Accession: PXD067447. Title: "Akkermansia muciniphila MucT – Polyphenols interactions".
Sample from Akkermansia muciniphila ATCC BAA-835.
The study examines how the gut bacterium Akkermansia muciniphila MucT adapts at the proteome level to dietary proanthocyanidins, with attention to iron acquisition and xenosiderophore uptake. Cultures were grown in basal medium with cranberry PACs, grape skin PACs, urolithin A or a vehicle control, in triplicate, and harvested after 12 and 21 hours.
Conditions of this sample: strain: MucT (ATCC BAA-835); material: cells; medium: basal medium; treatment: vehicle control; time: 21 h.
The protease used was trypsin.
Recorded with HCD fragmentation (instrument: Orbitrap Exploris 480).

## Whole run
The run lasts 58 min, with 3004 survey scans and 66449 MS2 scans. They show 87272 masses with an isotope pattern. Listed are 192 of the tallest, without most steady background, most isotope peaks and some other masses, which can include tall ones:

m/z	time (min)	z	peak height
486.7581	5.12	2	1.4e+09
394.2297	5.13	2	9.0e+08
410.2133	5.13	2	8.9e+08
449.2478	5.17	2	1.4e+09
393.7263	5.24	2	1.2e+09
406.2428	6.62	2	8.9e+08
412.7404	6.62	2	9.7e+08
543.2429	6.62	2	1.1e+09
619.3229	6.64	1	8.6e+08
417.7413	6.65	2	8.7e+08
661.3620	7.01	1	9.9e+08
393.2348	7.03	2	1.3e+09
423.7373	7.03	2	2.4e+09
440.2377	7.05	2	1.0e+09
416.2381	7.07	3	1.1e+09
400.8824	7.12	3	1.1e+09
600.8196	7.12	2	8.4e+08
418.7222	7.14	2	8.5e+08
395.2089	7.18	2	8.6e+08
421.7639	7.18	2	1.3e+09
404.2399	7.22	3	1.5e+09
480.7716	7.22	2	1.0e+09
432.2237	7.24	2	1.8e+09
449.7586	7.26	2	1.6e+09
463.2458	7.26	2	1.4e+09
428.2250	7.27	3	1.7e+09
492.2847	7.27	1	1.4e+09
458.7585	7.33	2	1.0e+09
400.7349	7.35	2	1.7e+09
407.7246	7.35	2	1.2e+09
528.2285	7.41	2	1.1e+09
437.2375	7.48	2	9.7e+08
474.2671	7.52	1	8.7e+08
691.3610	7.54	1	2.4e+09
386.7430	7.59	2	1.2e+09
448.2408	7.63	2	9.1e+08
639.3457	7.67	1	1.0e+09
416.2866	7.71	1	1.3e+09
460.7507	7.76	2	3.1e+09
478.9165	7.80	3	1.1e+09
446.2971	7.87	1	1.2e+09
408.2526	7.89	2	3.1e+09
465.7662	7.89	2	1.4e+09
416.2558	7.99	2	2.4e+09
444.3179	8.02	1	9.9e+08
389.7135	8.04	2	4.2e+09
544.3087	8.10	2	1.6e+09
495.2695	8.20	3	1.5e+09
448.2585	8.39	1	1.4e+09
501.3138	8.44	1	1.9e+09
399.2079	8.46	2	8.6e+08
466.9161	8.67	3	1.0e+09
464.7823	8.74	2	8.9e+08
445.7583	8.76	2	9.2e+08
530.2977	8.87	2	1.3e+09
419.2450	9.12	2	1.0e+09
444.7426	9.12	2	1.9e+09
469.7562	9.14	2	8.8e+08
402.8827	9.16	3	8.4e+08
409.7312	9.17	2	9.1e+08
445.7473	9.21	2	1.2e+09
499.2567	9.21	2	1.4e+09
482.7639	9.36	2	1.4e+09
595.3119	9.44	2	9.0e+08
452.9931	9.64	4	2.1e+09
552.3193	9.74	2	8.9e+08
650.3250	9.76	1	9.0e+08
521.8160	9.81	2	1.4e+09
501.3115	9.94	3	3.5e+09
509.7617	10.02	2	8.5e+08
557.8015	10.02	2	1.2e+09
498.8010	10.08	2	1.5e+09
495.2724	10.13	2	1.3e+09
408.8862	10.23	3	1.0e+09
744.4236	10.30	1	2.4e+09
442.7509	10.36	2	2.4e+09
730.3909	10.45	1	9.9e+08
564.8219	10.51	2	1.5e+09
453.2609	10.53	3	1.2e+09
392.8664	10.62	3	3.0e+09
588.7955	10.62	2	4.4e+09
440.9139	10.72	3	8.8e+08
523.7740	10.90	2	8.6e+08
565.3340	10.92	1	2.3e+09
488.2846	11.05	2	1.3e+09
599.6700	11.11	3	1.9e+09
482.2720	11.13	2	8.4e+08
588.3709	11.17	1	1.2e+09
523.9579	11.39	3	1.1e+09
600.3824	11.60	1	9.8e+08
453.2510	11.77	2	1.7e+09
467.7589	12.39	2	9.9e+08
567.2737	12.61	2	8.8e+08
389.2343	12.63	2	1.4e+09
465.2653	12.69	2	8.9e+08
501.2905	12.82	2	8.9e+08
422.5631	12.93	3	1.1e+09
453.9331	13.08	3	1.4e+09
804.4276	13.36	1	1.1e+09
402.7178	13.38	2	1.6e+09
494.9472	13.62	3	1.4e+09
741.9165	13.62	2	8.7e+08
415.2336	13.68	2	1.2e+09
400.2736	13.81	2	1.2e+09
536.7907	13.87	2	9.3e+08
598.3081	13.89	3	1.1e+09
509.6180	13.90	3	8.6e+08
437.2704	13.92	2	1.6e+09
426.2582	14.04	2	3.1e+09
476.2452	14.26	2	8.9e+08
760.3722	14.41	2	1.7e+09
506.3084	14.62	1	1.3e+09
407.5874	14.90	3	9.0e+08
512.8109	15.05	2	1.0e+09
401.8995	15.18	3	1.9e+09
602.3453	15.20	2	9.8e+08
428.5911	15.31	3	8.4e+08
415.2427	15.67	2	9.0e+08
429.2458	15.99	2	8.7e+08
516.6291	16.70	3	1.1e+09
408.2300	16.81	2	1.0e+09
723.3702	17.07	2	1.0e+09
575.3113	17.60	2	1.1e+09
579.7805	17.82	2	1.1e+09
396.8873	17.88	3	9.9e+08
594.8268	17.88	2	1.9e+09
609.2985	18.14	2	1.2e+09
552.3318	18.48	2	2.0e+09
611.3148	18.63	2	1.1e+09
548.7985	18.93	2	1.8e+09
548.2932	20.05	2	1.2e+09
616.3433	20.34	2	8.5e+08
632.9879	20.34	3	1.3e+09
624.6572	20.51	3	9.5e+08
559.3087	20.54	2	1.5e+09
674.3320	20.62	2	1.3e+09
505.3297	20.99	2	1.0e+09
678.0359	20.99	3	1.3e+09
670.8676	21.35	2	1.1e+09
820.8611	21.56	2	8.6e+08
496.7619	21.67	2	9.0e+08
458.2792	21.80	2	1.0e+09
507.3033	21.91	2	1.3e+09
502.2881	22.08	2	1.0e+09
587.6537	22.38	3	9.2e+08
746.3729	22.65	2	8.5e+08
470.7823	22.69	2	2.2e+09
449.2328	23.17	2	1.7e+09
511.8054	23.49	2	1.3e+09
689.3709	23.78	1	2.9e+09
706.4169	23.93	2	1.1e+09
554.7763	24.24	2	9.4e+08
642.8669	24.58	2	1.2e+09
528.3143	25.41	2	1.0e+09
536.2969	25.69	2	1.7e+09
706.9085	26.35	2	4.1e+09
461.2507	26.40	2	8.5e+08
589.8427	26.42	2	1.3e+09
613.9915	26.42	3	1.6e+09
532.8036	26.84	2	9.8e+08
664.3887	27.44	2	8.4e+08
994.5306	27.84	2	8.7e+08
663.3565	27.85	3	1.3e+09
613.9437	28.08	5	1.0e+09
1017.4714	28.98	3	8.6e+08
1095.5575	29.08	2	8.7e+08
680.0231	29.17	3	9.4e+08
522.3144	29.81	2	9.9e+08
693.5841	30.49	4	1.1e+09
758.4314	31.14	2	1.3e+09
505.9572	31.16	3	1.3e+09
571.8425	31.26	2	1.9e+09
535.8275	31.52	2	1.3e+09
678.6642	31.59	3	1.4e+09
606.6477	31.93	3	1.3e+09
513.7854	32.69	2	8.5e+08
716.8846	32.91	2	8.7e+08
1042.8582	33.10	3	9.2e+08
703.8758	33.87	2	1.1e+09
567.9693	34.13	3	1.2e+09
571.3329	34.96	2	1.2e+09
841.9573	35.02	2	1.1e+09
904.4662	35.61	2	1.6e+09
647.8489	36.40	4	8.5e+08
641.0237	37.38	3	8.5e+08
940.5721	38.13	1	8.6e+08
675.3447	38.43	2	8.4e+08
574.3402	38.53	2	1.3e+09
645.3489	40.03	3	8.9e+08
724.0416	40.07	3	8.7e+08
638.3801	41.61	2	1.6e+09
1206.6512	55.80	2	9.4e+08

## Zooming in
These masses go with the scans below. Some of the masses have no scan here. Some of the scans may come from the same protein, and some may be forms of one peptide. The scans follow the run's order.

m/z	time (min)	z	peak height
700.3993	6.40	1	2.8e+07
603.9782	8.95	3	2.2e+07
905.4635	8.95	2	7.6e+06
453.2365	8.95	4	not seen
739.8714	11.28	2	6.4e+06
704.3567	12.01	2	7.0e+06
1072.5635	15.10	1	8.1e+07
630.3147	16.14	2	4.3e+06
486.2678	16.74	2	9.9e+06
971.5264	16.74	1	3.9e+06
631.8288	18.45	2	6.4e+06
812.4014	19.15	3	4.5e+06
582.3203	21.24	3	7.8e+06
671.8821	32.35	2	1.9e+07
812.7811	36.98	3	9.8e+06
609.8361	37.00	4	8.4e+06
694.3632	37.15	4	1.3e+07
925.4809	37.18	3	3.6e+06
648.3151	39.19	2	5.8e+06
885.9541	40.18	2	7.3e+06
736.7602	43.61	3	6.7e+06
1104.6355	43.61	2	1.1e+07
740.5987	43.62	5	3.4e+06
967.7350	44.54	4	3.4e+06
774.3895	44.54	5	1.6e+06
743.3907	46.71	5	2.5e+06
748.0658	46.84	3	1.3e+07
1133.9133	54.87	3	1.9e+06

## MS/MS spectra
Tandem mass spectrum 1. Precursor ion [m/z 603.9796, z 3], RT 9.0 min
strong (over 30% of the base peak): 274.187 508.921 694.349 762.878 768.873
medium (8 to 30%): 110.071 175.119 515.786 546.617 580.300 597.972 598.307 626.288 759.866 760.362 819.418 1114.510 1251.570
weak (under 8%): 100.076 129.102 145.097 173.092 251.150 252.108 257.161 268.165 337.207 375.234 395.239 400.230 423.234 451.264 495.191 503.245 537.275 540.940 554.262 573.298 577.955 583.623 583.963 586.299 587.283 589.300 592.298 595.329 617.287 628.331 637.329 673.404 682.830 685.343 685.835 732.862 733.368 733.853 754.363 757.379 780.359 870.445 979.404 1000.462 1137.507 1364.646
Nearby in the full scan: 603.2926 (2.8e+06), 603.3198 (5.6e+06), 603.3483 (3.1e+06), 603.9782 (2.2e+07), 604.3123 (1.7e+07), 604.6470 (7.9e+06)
Best match: ATLHNQDEIDRKDVR [0.99]
Protein: DNA ligase (ligA, B2UL69)
Fragment annotation: y1 (175.119), y2 (274.187), y5 (673.404), y5(2+) (337.207), y7(2+) (451.264), y8(2+) (515.786), y9(2+) (573.298), y10(2+) (637.329), y11(2+) (694.349), y12(2+) (762.878), y12(3+) (508.921), y13(2+) (819.418), y13(3+) (546.617), y14(3+) (580.300), b2 (173.092), b4 (423.234), b5 (537.275), b7 (780.359), b10 (1137.507), b13(2+) (768.873), y2-NH3 (257.161), y11-H2O(2+) (685.343), y11-NH3(2+) (685.835), y12-NH3(2+) (754.363), b3-H2O (268.165), b13-H2O(2+) (759.866), b13-NH3(2+) (760.362), a2 (145.097), a4 (395.239), precursor-H2O(3+) (597.972), precursor-NH3(3+) (598.307), internal-LH (251.150), internal-HN (252.108), internal-DRK (400.230), internal-HNQD (495.191), Imm-H (110.071)

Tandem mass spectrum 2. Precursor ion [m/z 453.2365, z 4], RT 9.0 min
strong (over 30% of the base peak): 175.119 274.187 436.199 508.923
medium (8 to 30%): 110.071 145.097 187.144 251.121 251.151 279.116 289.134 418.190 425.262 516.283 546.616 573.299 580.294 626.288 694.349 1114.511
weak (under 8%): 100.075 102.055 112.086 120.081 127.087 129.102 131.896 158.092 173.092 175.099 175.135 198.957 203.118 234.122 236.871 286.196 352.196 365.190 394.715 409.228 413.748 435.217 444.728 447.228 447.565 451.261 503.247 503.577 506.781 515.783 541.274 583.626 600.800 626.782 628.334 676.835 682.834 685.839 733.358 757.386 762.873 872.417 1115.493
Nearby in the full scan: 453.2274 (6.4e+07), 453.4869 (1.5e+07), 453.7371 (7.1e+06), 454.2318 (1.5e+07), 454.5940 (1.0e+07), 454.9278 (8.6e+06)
The same neutral mass as scan 1, in a different charge state and at about the same time. The peaks in common include scan 1's y7(2+), y8(2+), y9(2+), y11(2+), y12(2+), y12(3+), y13(3+) and y14(3+).
Best match: ATLHNQDEIDRKDVR [0.99]
Protein: DNA ligase (ligA, B2UL69)
Fragment annotation: y1 (175.119), y2 (274.187), y6(2+) (394.715), y7(2+) (451.261), y8(2+) (515.783), y9(2+) (573.299), y11(2+) (694.349), y12(2+) (762.873), y12(3+) (508.923), y13(3+) (546.616), y14(3+) (580.294), b2 (173.092), y1-NH3 (158.092), y8-H2O(2+) (506.781), y10-H2O(2+) (628.334), y11-NH3(2+) (685.839), b4-H2O(2+) (203.118), a2 (145.097), internal-LH (251.151), internal-TLH (352.196), internal-LHN (365.190), Imm-E (102.055), Imm-H (110.071), Imm-R-NH3 (112.086), y8(2+) 13C (516.283)

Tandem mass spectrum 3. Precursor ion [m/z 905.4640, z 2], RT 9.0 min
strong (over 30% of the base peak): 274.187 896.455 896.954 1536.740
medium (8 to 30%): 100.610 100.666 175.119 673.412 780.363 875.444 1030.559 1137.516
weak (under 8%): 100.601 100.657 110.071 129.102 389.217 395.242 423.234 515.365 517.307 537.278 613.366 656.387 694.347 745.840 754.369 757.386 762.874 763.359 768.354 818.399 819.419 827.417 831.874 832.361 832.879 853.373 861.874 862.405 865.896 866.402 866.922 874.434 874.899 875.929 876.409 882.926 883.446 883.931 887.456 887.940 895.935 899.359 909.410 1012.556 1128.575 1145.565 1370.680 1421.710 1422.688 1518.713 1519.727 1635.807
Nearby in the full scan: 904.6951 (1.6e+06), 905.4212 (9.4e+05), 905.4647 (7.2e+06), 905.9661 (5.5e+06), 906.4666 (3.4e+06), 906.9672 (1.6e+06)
Same neutral mass as scan 2, in a different charge state and at about the same time. Shared peaks include that scan's y1, y2, y11(2+) and y12(2+).
Best match: ATLHNQDEIDRKDVR [0.99]
Protein: DNA ligase (ligA, B2UL69)
Fragment annotation: y1 (175.119), y2 (274.187), y3 (389.217), y4 (517.307), y5 (673.412), y8 (1030.559), y11(2+) (694.347), y12(2+) (762.874), y13(2+) (819.419), b4 (423.234), b5 (537.278), b7 (780.363), b8 (909.410), b10 (1137.516), b12 (1421.710), b13 (1536.740), b14 (1635.807), b14(2+) (818.399), y5-NH3 (656.387), y8-H2O (1012.556), y12-NH3(2+) (754.369), a4 (395.242), precursor-H2O(2+) (896.455), precursor-NH3(2+) (896.954), Imm-H (110.071)

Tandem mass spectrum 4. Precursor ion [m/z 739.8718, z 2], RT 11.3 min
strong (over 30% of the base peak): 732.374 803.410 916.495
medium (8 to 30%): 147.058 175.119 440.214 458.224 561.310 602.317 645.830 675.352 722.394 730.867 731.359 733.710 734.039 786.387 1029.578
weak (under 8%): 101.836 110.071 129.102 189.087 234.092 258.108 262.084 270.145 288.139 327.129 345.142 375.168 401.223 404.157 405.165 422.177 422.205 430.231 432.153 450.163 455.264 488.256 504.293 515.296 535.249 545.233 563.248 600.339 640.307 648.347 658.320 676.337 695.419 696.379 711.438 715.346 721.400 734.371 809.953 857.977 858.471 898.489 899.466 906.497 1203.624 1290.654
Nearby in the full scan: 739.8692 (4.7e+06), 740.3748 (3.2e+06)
Best match: STSC[Propionamide]LLAGNGGGSKR [0.90]
Protein: DNA ligase (ligA, B2UL69)
Fragment annotation: y1 (175.119), y5 (504.293), y6 (561.310), y7 (675.352), y8 (732.374), y9 (803.410), y10 (916.495), y11 (1029.578), y11(2+) (515.296), y12 (1203.624), y12(2+) (602.317), y13 (1290.654), y13(2+) (645.830), b2 (189.087), b4 (450.163), b5 (563.248), b6 (676.337), y8-NH3 (715.346), y10-H2O (898.489), y10-NH3 (899.466), b3-H2O (258.108), b4-H2O (432.153), b5-H2O (545.233), b6-H2O (658.320), b8-H2O (786.387), precursor-H2O(2+) (730.867), precursor-NH3(2+) (731.359), internal-SC[Propionamide]-CO (234.092), internal-SC[Propionamide] (262.084), internal-C[Propionamide]L (288.139), internal-SC[Propionamide]L (375.168), internal-C[Propionamide]LL (401.223), internal-SC[Propionamide]LL (488.256)

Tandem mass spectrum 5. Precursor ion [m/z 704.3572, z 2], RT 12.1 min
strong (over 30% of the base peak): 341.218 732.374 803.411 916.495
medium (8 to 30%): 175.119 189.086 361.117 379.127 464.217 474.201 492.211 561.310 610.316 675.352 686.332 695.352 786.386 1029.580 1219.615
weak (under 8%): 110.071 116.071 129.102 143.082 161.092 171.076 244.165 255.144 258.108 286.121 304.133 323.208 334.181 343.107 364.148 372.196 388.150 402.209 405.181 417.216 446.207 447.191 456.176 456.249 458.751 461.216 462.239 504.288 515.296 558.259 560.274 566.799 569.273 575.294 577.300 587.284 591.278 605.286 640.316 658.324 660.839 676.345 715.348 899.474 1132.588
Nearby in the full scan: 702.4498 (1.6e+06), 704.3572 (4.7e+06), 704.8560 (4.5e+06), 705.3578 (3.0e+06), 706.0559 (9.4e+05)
Against scan 4, this peptide measures about 71.03 Da lighter. Shared peaks include that scan's y5, y6, y7, y8, y9, y10, y11 and y11(2+). Moved by the same mass, divided by the ion's charge: that scan's b4 to 379.127, b5 to 492.211, y12 to 1132.588, y12(2+) to 566.799, y13 to 1219.615.
Best match: STSCLLAGNGGGSKR [0.99]
Protein: DNA ligase (ligA, B2UL69)
Fragment annotation: y1 (175.119), y5 (504.288), y6 (561.310), y7 (675.352), y8 (732.374), y9 (803.411), y9(2+) (402.209), y10 (916.495), y10(2+) (458.751), y11 (1029.580), y11(2+) (515.296), y12 (1132.588), y12(2+) (566.799), y13 (1219.615), y13(2+) (610.316), y14(2+) (660.839), b2 (189.086), b4 (379.127), b5 (492.211), y9-NH3 (786.386), y10-NH3 (899.474), b2-H2O (171.076), b3-H2O (258.108), b4-H2O (361.117), b5-H2O (474.201), b6-H2O (587.284), b7-H2O (658.324), b8-H2O (715.348), a2 (161.092), a5 (464.217), precursor-H2O(2+) (695.352), internal-SCL-H2O (286.121), internal-SCL (304.133), internal-TSCL (405.181), internal-SCLL (417.216)

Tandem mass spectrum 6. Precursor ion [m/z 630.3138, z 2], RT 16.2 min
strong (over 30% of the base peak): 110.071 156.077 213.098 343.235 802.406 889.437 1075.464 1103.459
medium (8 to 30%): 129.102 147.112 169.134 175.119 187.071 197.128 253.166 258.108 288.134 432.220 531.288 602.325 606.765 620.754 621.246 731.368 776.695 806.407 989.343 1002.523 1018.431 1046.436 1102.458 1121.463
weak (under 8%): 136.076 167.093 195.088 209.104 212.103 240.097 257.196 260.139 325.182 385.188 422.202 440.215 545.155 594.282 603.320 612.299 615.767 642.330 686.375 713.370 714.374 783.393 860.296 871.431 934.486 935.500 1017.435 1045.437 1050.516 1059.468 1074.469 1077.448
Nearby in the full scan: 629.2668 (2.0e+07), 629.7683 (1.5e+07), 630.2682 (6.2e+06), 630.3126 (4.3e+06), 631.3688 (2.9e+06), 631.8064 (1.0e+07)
Best match: EGALSAEAVQER [0.99]
Protein: DNA ligase (ligA, B2UL69)
Fragment annotation: y1 (175.119), y3 (432.220), y4 (531.288), y5 (602.325), y6 (731.368), y7 (802.406), y8 (889.437), y9 (1002.523), b2 (187.071), b3 (258.108), y8-H2O (871.431), b3-H2O (240.097), b5-H2O (440.215)

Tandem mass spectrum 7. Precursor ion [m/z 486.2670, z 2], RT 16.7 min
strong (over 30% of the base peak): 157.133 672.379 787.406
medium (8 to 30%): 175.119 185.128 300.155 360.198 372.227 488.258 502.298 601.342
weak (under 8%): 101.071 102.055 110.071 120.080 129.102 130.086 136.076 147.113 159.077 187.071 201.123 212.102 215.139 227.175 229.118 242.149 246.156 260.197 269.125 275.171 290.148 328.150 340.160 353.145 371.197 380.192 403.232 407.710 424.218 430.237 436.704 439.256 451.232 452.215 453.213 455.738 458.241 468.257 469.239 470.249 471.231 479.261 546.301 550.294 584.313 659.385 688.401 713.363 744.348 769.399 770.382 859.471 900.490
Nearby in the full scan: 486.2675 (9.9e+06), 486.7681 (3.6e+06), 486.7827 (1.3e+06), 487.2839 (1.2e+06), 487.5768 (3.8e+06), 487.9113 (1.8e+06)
Best match: ALDALQNAR [0.99]
Protein: DNA ligase (ligA, B2UL69)
Fragment annotation: y1 (175.119), y2 (246.156), y3 (360.198), y4 (488.258), y5 (601.342), y6 (672.379), y7 (787.406), y8 (900.490), b2 (185.128), b3 (300.155), y4-H2O (470.249), y4-NH3 (471.231), y5-NH3 (584.313), y7-H2O (769.399), y7-NH3 (770.382), a2 (157.133), internal-DA-CO (159.077), internal-DA (187.071), internal-LD-CO (201.123), internal-LD (229.118), internal-LQ (242.149), Imm-Q (101.071)

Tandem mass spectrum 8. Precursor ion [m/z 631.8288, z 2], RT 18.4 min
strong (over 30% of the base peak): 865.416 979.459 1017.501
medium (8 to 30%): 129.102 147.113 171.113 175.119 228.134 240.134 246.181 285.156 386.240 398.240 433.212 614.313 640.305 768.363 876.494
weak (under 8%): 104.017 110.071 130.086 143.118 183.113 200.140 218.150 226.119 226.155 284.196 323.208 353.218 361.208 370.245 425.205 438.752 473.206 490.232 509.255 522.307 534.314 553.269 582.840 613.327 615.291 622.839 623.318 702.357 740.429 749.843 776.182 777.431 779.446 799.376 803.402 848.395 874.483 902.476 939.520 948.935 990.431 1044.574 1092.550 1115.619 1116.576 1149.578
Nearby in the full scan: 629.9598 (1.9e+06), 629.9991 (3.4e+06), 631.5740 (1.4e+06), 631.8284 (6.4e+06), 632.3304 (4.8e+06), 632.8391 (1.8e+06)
Best match: LGINPQSQSYR [0.99]
Protein: DNA ligase (ligA, B2UL69)
Fragment annotation: y1 (175.119), y4 (553.269), y5 (640.305), y6 (768.363), y7 (865.416), y7(2+) (433.212), y8 (979.459), y8(2+) (490.232), y9 (1092.550), b2 (171.113), b3 (284.196), b4 (398.240), y7-NH3 (848.395), a2 (143.118), a4 (370.245), precursor-NH3(2+) (623.318), internal-IN-CO (200.140), internal-PQ (226.119), internal-IN (228.134), internal-GIN (285.156)
Probably mixed in: ATRFPETVDVK, 2+, precursor 631.84. Ions: y1 (147.113), y2 (246.181), y3 (361.208), b6 (702.357), b7 (803.402), b8 (902.476), b9 (1017.501), b10 (1116.576)

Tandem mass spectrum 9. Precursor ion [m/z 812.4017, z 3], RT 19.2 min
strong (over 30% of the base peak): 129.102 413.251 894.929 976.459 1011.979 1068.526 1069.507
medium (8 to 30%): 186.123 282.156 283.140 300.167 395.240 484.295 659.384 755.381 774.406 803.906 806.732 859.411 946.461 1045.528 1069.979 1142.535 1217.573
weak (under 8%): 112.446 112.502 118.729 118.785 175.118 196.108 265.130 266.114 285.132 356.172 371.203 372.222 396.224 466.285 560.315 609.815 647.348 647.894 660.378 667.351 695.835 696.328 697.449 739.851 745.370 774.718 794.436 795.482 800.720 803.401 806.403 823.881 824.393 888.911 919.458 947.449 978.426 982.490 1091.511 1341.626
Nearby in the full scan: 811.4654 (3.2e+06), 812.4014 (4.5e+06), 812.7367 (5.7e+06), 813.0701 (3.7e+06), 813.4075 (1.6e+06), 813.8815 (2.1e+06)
Best match: NGKLAYAATRGDGDVGDDVTANVR [0.99]
Protein: DNA ligase (ligA, B2UL69)
Fragment annotation: y1 (175.118), y5 (560.315), y6 (659.384), y7 (774.406), y9 (946.461), y10 (1045.528), y12 (1217.573), y17(2+) (859.411), y18(2+) (894.929), y19(2+) (976.459), y20(2+) (1011.979), y21(2+) (1068.526), y22(3+) (755.381), b3 (300.167), b4 (413.251), b6 (647.348), b12(2+) (609.815), b14(2+) (695.835), b15(2+) (745.370), b18(2+) (888.911), y3-NH3 (371.203), y11-H2O (1142.535), b3-H2O (282.156), b3-NH3 (283.140), b4-H2O (395.240), b4-NH3 (396.224), precursor-H2O(3+) (806.403), precursor-NH3(3+) (806.732), internal-GK (186.123)

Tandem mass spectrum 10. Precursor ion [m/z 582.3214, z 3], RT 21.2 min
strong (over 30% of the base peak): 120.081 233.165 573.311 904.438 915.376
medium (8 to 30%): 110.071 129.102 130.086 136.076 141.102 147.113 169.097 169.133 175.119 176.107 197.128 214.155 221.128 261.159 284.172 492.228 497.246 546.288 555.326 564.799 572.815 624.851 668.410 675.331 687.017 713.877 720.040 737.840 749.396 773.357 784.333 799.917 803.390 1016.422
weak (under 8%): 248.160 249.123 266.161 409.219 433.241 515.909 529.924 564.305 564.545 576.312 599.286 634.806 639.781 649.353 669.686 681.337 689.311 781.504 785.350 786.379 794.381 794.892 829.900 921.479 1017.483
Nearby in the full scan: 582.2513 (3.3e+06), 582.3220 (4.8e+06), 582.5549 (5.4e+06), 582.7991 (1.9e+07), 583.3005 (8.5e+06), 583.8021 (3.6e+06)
Best match: RPQDARPYSILEATK [0.90]
Protein: DNA ligase (ligA, B2UL69)
Fragment annotation: y1 (147.113), y2 (248.160), y11(2+) (624.851), b4 (497.246), b4(2+) (249.123), b11(2+) (649.353), b12(2+) (713.877), b13(2+) (749.396), b14(2+) (799.917), y1-H2O (129.102), y1-NH3 (130.086), precursor-H2O(3+) (576.312), Imm-Y (136.076)
Probably mixed in: FITQEEIER, 2+, precursor 582.80. Ions: y1 (175.119), b2 (261.159), y4 (546.288), y5 (675.331), y6 (803.390), y7 (904.438)

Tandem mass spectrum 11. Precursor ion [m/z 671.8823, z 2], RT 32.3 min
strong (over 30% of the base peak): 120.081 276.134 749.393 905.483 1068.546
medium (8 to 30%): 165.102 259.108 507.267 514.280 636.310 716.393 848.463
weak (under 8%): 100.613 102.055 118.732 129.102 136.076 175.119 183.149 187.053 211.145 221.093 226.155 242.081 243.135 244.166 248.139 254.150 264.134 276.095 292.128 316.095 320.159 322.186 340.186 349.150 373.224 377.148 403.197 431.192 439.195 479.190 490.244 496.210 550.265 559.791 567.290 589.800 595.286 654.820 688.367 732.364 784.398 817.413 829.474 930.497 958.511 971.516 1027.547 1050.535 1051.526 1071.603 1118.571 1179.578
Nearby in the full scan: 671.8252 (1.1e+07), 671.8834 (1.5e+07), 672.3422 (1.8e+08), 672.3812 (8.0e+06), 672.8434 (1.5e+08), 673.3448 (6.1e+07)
Best match: ASLLEIPAGSLSGK [0.90]
Protein: DNA ligase (ligA, B2UL69)
Fragment annotation: y8 (716.393), y9 (829.474), y10 (958.511), y11 (1071.603), b5 (514.280), y1-H2O (129.102), b3-H2O (254.150), a3 (244.166), Imm-E (102.055)
Probably mixed in: FQYGVLEGQFR, 2+, precursor 672.34. Ions: y1 (175.119), b2 (276.134), y2 (322.186), b3 (439.195), y4 (507.267), b5 (595.286), y5 (636.310), y6 (749.393), y7 (848.463), y8 (905.483), y9 (1068.546)

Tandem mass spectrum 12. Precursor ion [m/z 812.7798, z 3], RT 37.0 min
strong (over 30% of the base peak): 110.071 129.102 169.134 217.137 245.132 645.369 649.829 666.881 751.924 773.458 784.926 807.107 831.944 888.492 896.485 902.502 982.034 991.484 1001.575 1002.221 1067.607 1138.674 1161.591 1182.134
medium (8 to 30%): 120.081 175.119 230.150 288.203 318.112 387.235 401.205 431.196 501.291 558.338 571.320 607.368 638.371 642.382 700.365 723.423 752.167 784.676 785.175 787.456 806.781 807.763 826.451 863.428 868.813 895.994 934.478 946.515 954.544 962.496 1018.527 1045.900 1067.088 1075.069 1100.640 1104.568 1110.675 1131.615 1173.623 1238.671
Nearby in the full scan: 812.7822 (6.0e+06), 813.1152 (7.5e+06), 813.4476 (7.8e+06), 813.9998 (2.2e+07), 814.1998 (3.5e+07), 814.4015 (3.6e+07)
Best match: QVAARPLAFLAHGLGAYEGPELR [0.99]
Protein: DNA ligase (ligA, B2UL69)
Fragment annotation: y1 (175.119), y2 (288.203), y5 (571.320), y6 (700.365), y7 (863.428), y9 (991.484), y10 (1104.568), y11 (1161.591), y12(2+) (649.829), b9 (954.544), b11 (1138.674), b12(2+) (638.371), b13(2+) (666.881), b14(2+) (723.423), b16(2+) (787.456), b21(2+) (1075.069), b22(2+) (1131.615), a11 (1110.675), precursor-H2O(3+) (806.781), precursor-NH3(3+) (807.107), Imm-H (110.071), Imm-F (120.081)
Probably mixed in: IMGEITKITEGIATKGNYDLVLDKSAQALR, 4+, precursor 812.95. Ions: b2 (245.132), b4 (431.196), y5 (558.338), y6 (645.369), y7 (773.458), y8 (888.492), y9 (1001.575), y10 (1100.640), b11 (1173.623)

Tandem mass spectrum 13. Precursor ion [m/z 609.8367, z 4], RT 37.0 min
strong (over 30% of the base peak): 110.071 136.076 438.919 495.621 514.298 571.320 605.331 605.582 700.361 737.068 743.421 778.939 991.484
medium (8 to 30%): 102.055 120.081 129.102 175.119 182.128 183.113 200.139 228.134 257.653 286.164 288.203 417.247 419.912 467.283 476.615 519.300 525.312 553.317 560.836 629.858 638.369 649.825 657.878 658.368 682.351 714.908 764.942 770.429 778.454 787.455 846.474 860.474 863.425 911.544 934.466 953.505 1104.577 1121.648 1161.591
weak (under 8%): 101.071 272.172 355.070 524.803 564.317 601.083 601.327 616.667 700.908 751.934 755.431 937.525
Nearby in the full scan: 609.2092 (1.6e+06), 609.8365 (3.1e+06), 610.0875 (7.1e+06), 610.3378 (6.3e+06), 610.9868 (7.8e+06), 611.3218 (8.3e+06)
Same neutral mass as scan 12, in a different charge state and at about the same time. The peaks in common include that scan's y2, y5, y6, y7, y9, y10, y11 and y12(2+).
Best match: QVAARPLAFLAHGLGAYEGPELR [0.99]
Protein: DNA ligase (ligA, B2UL69)
Fragment annotation: y1 (175.119), y2 (288.203), y3 (417.247), y4 (514.298), y4(2+) (257.653), y5 (571.320), y5(2+) (286.164), y6 (700.361), y7 (863.425), y8 (934.466), y9 (991.484), y10 (1104.577), y11 (1161.591), y12(2+) (649.825), y17(3+) (605.331), y21(3+) (737.068), b2 (228.134), b12(2+) (638.369), b15(2+) (751.934), b16(2+) (787.455), y6-H2O (682.351), b9-NH3 (937.525), b11-NH3 (1121.648), b11-H2O(2+) (560.836), b12-NH3(2+) (629.858), b13-H2O(2+) (657.878), b13-NH3(2+) (658.368), b14-NH3(2+) (714.908), b15-NH3(2+) (743.421), b16-H2O(2+) (778.454), b16-NH3(2+) (778.939), b17-NH3(2+) (860.474), b19-NH3(2+) (953.505), a1 (101.071), a2 (200.139), precursor-NH3(4+) (605.582), Imm-E (102.055), Imm-H (110.071), Imm-F (120.081), Imm-Y (136.076)

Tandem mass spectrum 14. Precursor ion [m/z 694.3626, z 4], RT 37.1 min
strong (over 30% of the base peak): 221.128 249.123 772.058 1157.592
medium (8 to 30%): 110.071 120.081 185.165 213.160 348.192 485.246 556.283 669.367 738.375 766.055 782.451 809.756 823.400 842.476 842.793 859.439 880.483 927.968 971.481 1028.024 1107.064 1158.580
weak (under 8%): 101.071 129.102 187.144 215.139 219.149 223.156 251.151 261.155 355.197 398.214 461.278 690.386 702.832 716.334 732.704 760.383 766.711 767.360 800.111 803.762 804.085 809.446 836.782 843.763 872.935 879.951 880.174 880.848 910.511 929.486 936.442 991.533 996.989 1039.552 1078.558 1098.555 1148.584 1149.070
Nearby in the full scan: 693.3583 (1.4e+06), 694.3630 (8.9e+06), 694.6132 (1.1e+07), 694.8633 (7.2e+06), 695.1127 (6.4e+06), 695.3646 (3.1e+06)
Best match: TFVITGTLSHPRDYFEQLIASHGGK [0.99]
Protein: DNA ligase (ligA, B2UL69)
Fragment annotation: y3 (261.155), y4 (398.214), y5 (485.246), y6 (556.283), y7 (669.367), y8 (782.451), y9 (910.511), y10 (1039.552), y15(2+) (859.439), y16(2+) (927.968), y17(2+) (971.481), y18(2+) (1028.024), y19(2+) (1078.558), y20(2+) (1107.064), y20(3+) (738.375), y21(2+) (1157.592), y21(3+) (772.058), y22(3+) (809.756), b2 (249.123), b3 (348.192), b4 (461.278), b17(2+) (996.989), y1-H2O (129.102), y20-NH3(2+) (1098.555), y21-H2O(2+) (1148.584), y21-NH3(2+) (1149.070), a2 (221.128), internal-VI-CO (185.165), internal-IT-CO (187.144), internal-VI (213.160), internal-IT (215.139), Imm-Q (101.071), Imm-H (110.071), Imm-F (120.081)

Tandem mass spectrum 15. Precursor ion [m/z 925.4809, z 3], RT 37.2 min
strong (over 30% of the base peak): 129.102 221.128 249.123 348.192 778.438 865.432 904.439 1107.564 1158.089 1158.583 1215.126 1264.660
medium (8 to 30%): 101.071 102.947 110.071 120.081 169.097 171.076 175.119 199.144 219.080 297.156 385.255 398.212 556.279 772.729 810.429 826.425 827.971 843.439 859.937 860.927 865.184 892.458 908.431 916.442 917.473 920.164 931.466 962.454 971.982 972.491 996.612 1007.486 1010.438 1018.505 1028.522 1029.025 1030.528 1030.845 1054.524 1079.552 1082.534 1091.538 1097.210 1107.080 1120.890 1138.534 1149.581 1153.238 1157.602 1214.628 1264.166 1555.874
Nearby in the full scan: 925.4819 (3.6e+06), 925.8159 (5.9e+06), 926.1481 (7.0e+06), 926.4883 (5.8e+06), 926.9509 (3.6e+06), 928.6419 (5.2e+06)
Same neutral mass as scan 14, at another charge and at about the same time. Recurring here: that scan's b2, b3, y4, y6, y20(2+) and y21(2+).
Best match: TFVITGTLSHPRDYFEQLIASHGGK [0.90]
Protein: DNA ligase (ligA, B2UL69)
Fragment annotation: y4 (398.212), y6 (556.279), y20(2+) (1107.080), y21(2+) (1157.602), b2 (249.123), b3 (348.192), y1-H2O (129.102), b15-NH3(2+) (859.937), a2 (221.128), Imm-Q (101.071), Imm-H (110.071), Imm-F (120.081)

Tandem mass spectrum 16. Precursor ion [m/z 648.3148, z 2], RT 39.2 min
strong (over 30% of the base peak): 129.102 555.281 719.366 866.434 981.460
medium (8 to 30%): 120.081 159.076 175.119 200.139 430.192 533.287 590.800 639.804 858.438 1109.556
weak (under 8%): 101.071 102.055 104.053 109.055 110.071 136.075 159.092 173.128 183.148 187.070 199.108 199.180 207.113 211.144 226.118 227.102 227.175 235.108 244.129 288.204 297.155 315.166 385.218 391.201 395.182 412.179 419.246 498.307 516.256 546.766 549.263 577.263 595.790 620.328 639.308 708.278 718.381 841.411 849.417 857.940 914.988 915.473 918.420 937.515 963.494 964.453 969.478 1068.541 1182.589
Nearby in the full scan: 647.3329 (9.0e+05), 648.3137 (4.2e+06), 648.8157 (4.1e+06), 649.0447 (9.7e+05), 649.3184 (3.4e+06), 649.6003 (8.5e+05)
Best match: DAKDFWNMLR [0.99]
Protein: DNA ligase (ligA, B2UL69)
Fragment annotation: y1 (175.119), y2 (288.204), y3 (419.246), y4 (533.287), y5 (719.366), y6 (866.434), y7 (981.460), y8 (1109.556), y8(2+) (555.281), y9(2+) (590.800), b2 (187.070), b3 (315.166), b4 (430.192), b5 (577.263), y4-NH3 (516.256), y8-NH3(2+) (546.766), b3-H2O (297.155), b4-H2O (412.179), a2 (159.076), a5 (549.263), precursor-H2O(2+) (639.308), precursor-NH3(2+) (639.804), internal-AK (200.139), internal-KD (244.129), Imm-M (104.053), Imm-F (120.081), Imm-W (159.092)

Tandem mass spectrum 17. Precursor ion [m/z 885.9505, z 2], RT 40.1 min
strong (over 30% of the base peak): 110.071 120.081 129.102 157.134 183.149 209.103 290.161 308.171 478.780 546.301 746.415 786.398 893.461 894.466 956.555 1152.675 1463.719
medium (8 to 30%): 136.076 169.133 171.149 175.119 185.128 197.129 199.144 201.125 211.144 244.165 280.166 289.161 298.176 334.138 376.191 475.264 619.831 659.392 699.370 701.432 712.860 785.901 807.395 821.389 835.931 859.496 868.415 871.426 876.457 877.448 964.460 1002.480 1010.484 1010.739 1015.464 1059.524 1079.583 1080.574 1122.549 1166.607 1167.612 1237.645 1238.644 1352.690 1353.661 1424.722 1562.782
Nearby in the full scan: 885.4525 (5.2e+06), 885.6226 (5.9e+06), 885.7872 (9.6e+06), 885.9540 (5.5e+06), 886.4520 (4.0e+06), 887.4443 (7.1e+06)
Best match: HAVPMLSIDDIFEQR [0.90]
Protein: DNA ligase (ligA, B2UL69)
Fragment annotation: y1 (175.119), y6 (807.395), y9 (1122.549), y12 (1463.719), y13 (1562.782), b2 (209.103), b3 (308.171), b3-H2O (290.161), Imm-H (110.071), Imm-F (120.081)

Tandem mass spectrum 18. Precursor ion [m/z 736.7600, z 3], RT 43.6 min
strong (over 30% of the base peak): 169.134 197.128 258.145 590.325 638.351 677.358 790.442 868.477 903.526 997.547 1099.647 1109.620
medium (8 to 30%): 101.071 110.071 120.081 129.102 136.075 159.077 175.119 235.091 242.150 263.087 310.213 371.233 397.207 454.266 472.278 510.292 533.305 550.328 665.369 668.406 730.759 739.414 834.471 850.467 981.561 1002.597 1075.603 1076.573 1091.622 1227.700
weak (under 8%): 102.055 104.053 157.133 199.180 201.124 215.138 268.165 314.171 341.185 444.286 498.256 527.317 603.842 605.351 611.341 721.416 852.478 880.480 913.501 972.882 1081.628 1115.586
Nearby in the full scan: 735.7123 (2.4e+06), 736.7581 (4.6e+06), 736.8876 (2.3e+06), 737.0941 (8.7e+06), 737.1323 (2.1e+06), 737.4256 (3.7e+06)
Best match: TGVLTPVAELQPVLLSGSTVAR [0.99]
Protein: DNA ligase (ligA, B2UL69)
Fragment annotation: y1 (175.119), y5 (533.305), y6 (590.325), y7 (677.358), y8 (790.442), y9 (903.526), y10 (1002.597), y11 (1099.647), y11(2+) (550.328), y12 (1227.700), b2 (159.077), b3 (258.145), b4 (371.233), b5 (472.278), b9 (868.477), b10 (981.561), b11 (1109.620), y11-H2O (1081.628), y12-H2O(2+) (605.351), b5-H2O (454.266), b9-H2O (850.467), precursor-H2O(3+) (730.759), internal-PV-CO (169.134), internal-PV (197.128), internal-LS (201.124), internal-LT (215.138), internal-LQ (242.150), internal-PVA (268.165), internal-PVL (310.213), internal-AEL (314.171), internal-PVAE (397.207), internal-PVAEL (510.292), internal-PVAELQ (638.351), Imm-Q (101.071), Imm-E (102.055)

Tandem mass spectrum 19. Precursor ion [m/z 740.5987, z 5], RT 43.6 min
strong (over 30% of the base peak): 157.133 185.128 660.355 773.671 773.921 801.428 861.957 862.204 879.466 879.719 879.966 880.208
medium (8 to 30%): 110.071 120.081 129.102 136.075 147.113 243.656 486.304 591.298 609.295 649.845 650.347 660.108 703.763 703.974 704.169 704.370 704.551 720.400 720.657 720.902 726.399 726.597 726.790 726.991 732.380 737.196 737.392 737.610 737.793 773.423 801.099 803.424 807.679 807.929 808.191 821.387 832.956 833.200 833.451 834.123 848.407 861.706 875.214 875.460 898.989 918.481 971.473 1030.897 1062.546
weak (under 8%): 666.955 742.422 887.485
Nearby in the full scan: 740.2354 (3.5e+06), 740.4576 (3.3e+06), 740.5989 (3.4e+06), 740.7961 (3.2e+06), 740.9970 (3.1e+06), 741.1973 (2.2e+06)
Best match: ALADTHPDLKHVADSPYLRDIVRLDELVEQAAK [0.90]
Protein: DNA ligase (ligA, B2UL69)
Fragment annotation: y1 (147.113), y8 (887.485), y13(2+) (742.422), y21(3+) (801.099), y22(3+) (834.123), y27(3+) (1030.897), b2 (185.128), b6 (609.295), b8 (821.387), b10 (1062.546), b12(2+) (649.845), y1-H2O (129.102), b6-H2O (591.298), a2 (157.133), precursor-NH3(5+) (737.196), Imm-H (110.071), Imm-Y (136.075), b12(2+) 13C (650.347), precursor-NH3(5+) 13C (737.392), y21(3+) 13C (801.428)

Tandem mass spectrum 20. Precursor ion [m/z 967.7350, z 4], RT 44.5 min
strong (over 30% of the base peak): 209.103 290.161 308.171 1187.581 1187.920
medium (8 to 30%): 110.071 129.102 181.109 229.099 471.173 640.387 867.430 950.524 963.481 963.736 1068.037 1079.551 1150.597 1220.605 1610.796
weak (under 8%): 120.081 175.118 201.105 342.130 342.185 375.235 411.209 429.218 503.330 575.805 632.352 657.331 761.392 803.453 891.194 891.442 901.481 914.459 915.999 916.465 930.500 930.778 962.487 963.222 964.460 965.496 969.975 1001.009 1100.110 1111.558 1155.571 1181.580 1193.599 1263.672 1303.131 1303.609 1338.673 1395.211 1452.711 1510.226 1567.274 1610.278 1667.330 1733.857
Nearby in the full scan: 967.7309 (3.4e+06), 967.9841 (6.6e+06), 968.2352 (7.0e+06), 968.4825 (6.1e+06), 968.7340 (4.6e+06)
Relative to scan 17, this peptide measures about 2097.02 Da heavier. Recurring here: scan 17's b2, b3 and y1.
Best match: HAVPMLSIDDIFEQRDAPVPDEELAEFYHKLSR [0.99]
Protein: DNA ligase (ligA, B2UL69)
Fragment annotation: y1 (175.118), y3 (375.235), y4 (503.330), y5 (640.387), y6 (803.453), y7 (950.524), y8 (1079.551), y9 (1150.597), y9(2+) (575.805), y10 (1263.672), y10(2+) (632.352), y12(2+) (761.392), y14 (1733.857), y14(2+) (867.430), y16(2+) (965.496), y17(2+) (1001.009), y22(2+) (1338.673), y23(2+) (1395.211), y24(2+) (1452.711), y25(2+) (1510.226), y27(2+) (1610.278), y28(3+) (1111.558), y30(3+) (1187.581), y31(3+) (1220.605), b2 (209.103), b3 (308.171), b17(2+) (969.975), b19(2+) (1068.037), b23(2+) (1303.131), b3-H2O (290.161), a2 (181.109), precursor-H2O(4+) (963.222), precursor-NH3(4+) (963.481), internal-PM-CO (201.105), internal-PM (229.099), internal-PDE (342.130), internal-PML (342.185), internal-PMLS (429.218), internal-PDEE (471.173), internal-PMLSID (657.331), Imm-H (110.071), Imm-F (120.081), precursor-NH3(4+) 13C (963.736), y30(3+) 13C (1187.920)

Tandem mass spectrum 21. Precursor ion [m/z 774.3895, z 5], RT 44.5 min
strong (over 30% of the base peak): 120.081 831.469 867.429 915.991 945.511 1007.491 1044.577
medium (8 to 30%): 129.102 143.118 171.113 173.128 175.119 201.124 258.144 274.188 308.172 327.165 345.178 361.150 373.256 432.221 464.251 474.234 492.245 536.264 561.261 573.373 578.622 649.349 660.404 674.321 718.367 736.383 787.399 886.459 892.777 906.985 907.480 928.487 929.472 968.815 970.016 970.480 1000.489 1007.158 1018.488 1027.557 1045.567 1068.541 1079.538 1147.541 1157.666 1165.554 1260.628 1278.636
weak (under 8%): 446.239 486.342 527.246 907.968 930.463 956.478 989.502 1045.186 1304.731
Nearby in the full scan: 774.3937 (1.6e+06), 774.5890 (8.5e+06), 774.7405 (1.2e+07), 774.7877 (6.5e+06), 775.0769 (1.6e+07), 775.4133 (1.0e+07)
The same neutral mass as scan 20, at another charge and at about the same time. Shared peaks include scan 20's b3, y1 and y14(2+).
Best match: HAVPMLSIDDIFEQRDAPVPDEELAEFYHKLSR [0.90]
Protein: DNA ligase (ligA, B2UL69)
Fragment annotation: y1 (175.119), y14(2+) (867.429), y14(3+) (578.622), y22(3+) (892.777), y24(3+) (968.815), y25(3+) (1007.158), b3 (308.172), b5 (536.264), b6 (649.349), b7 (736.383), b10 (1079.538), b18(2+) (1018.488), b25(3+) (930.463), y15-H2O(2+) (907.968), y16-H2O(2+) (956.478), b7-H2O (718.367), b8-H2O (831.469), b21-NH3(2+) (1165.554), Imm-F (120.081), y25(3+) 13C (1007.491)
Probably mixed in: SGISFPEGATAFLVNGNSSLVVR, 3+, precursor 774.74. Ions: b3 (258.144), y2 (274.188), b4 (345.178), y3 (373.256), y4 (486.342), b5 (492.245), y5 (573.373), y6 (660.404), y9 (945.511), y10 (1044.577), y11 (1157.666), b13 (1278.636), y12 (1304.731)

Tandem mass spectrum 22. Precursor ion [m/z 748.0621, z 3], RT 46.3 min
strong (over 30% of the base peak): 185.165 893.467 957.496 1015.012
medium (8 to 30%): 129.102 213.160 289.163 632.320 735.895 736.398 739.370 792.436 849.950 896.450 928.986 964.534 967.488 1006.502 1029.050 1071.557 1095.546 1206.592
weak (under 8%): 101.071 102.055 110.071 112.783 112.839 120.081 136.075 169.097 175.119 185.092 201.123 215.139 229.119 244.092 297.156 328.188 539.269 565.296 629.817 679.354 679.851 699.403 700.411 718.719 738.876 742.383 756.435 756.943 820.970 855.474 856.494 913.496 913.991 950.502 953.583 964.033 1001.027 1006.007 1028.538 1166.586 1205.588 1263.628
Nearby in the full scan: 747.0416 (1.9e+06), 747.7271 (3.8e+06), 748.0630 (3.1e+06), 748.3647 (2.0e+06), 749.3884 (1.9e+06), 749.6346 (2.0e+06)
Best match: unidentified
Some peaks fit a peptide that may have been co-isolated: MTPAQAGCFLMGLR, 2+, precursor 748.36. Ions: y1 (175.119), y8 (896.450), y9 (967.488), y10 (1095.546), y11 (1166.586), y12 (1263.628)

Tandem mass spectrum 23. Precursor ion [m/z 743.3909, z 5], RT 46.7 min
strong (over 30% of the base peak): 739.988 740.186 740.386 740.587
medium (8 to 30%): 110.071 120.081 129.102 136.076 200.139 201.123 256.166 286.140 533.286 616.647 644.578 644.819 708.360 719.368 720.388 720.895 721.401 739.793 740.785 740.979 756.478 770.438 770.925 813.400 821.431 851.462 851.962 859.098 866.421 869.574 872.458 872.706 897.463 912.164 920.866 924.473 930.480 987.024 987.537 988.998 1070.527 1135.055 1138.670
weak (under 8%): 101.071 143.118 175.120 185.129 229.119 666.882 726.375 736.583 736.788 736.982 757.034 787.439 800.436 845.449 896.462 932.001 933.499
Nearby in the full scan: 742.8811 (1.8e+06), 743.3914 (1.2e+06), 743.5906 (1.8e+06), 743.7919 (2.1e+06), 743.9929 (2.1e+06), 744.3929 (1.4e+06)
Against scan 13, the neutral mass is about 1276.60 Da heavier. Recurring here: scan 13's b16(2+) and y1. Shifted by that mass, divided by the ion's charge: that scan's y5(2+) to 924.473 (y15(2+) here).
Best match: QVAARPLAFLAHGLGAYEGPELRDAKDFWNMLR [0.90]
Protein: DNA ligase (ligA, B2UL69)
Fragment annotation: y1 (175.120), y4 (533.286), y5 (719.368), y6 (866.421), y11(2+) (726.375), y15(2+) (924.473), y15(3+) (616.647), y16(2+) (988.998), y17(2+) (1070.527), y21(3+) (813.400), y22(3+) (859.098), b11 (1138.670), b13(2+) (666.882), b16(2+) (787.439), b18(2+) (933.499), a1 (101.071), a2 (200.139), precursor-H2O(5+) (739.793), precursor-NH3(5+) (739.988), Imm-H (110.071), Imm-F (120.081), Imm-Y (136.076), precursor-NH3(5+) 13C (740.186), precursor-NH3(5+) 13C2 (740.386), precursor-NH3(5+) 13C3 (740.587)

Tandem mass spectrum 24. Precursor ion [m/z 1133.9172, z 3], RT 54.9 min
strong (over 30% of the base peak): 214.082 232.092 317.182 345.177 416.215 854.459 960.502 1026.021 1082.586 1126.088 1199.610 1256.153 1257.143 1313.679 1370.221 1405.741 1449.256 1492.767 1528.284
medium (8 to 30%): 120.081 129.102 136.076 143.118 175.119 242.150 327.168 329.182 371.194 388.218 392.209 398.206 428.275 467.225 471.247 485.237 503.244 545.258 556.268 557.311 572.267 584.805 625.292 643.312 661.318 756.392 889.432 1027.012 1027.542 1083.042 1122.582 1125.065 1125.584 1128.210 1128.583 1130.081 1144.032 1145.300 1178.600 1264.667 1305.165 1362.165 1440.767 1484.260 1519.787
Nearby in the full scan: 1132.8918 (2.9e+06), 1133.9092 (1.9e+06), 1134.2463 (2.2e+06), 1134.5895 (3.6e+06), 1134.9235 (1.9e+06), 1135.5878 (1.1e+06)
Best match: SSGLASSALDLFSLMPDQLANLNLGTPEEPRR [0.99]
Protein: DNA ligase (ligA, B2UL69)
Fragment annotation: y1 (175.119), y3 (428.275), y4 (557.311), y6(2+) (392.209), y8(2+) (471.247), y10(2+) (584.805), y15(2+) (854.459), y17(2+) (960.502), y18(2+) (1026.021), y20(2+) (1126.088), y21(2+) (1199.610), y22(2+) (1256.153), y23(2+) (1313.679), y24(2+) (1370.221), y25(2+) (1405.741), y26(2+) (1449.256), y27(2+) (1492.767), y28(2+) (1528.284), b3 (232.092), b4 (345.177), b5 (416.215), b6 (503.244), b8 (661.318), b10 (889.432), y11-NH3 (1264.667), y23-NH3(2+) (1305.165), y27-NH3(2+) (1484.260), y28-NH3(2+) (1519.787), b3-H2O (214.082), b4-H2O (327.168), b5-H2O (398.206), b6-H2O (485.237), b7-H2O (572.267), b8-H2O (643.312), b9-H2O (756.392), a4 (317.182), a5 (388.218), internal-QL (242.150), internal-SGLA (329.182), Imm-F (120.081)

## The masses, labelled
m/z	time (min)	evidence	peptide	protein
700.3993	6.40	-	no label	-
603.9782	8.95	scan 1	ATLHNQDEIDRKDVR	ligA
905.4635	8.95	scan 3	ATLHNQDEIDRKDVR	ligA
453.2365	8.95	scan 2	ATLHNQDEIDRKDVR	ligA
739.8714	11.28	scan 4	STSC[Propionamide]LLAGNGGGSKR	ligA
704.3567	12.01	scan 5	STSCLLAGNGGGSKR	ligA
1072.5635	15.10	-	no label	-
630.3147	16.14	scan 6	EGALSAEAVQER	ligA
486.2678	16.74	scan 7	ALDALQNAR	ligA
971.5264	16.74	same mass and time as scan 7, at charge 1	ALDALQNAR	ligA
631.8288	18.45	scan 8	LGINPQSQSYR	ligA
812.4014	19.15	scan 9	NGKLAYAATRGDGDVGDDVTANVR	ligA
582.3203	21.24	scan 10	RPQDARPYSILEATK	ligA
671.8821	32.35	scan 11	ASLLEIPAGSLSGK	ligA
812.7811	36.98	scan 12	QVAARPLAFLAHGLGAYEGPELR	ligA
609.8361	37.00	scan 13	QVAARPLAFLAHGLGAYEGPELR	ligA
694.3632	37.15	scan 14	TFVITGTLSHPRDYFEQLIASHGGK	ligA
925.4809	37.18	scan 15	TFVITGTLSHPRDYFEQLIASHGGK	ligA
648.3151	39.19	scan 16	DAKDFWNMLR	ligA
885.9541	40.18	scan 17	HAVPMLSIDDIFEQR	ligA
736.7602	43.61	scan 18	TGVLTPVAELQPVLLSGSTVAR	ligA
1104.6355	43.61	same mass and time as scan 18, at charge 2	TGVLTPVAELQPVLLSGSTVAR	ligA
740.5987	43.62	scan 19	ALADTHPDLKHVADSPYLRDIVRLDELVEQAAK	ligA
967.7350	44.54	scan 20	HAVPMLSIDDIFEQRDAPVPDEELAEFYHKLSR	ligA
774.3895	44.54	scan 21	HAVPMLSIDDIFEQRDAPVPDEELAEFYHKLSR	ligA
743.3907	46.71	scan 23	QVAARPLAFLAHGLGAYEGPELRDAKDFWNMLR	ligA
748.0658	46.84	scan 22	no label	-
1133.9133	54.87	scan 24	SSGLASSALDLFSLMPDQLANLNLGTPEEPRR	ligA

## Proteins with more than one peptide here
- Scans 1, 2, 3, 4, 5, 6, 7, 8, 9, 10, 11, 12, 13, 14, 15, 16, 17, 18, 19, 20, 21, 23 and 24: 17 peptides of DNA ligase (ligA, B2UL69). These scans cover residues 116-148, 174-197, 260-292, 379-415, 440-454, 512-543, 552-560, 583-615, 629-640, 701-750 and 758-772 of its 794 residues.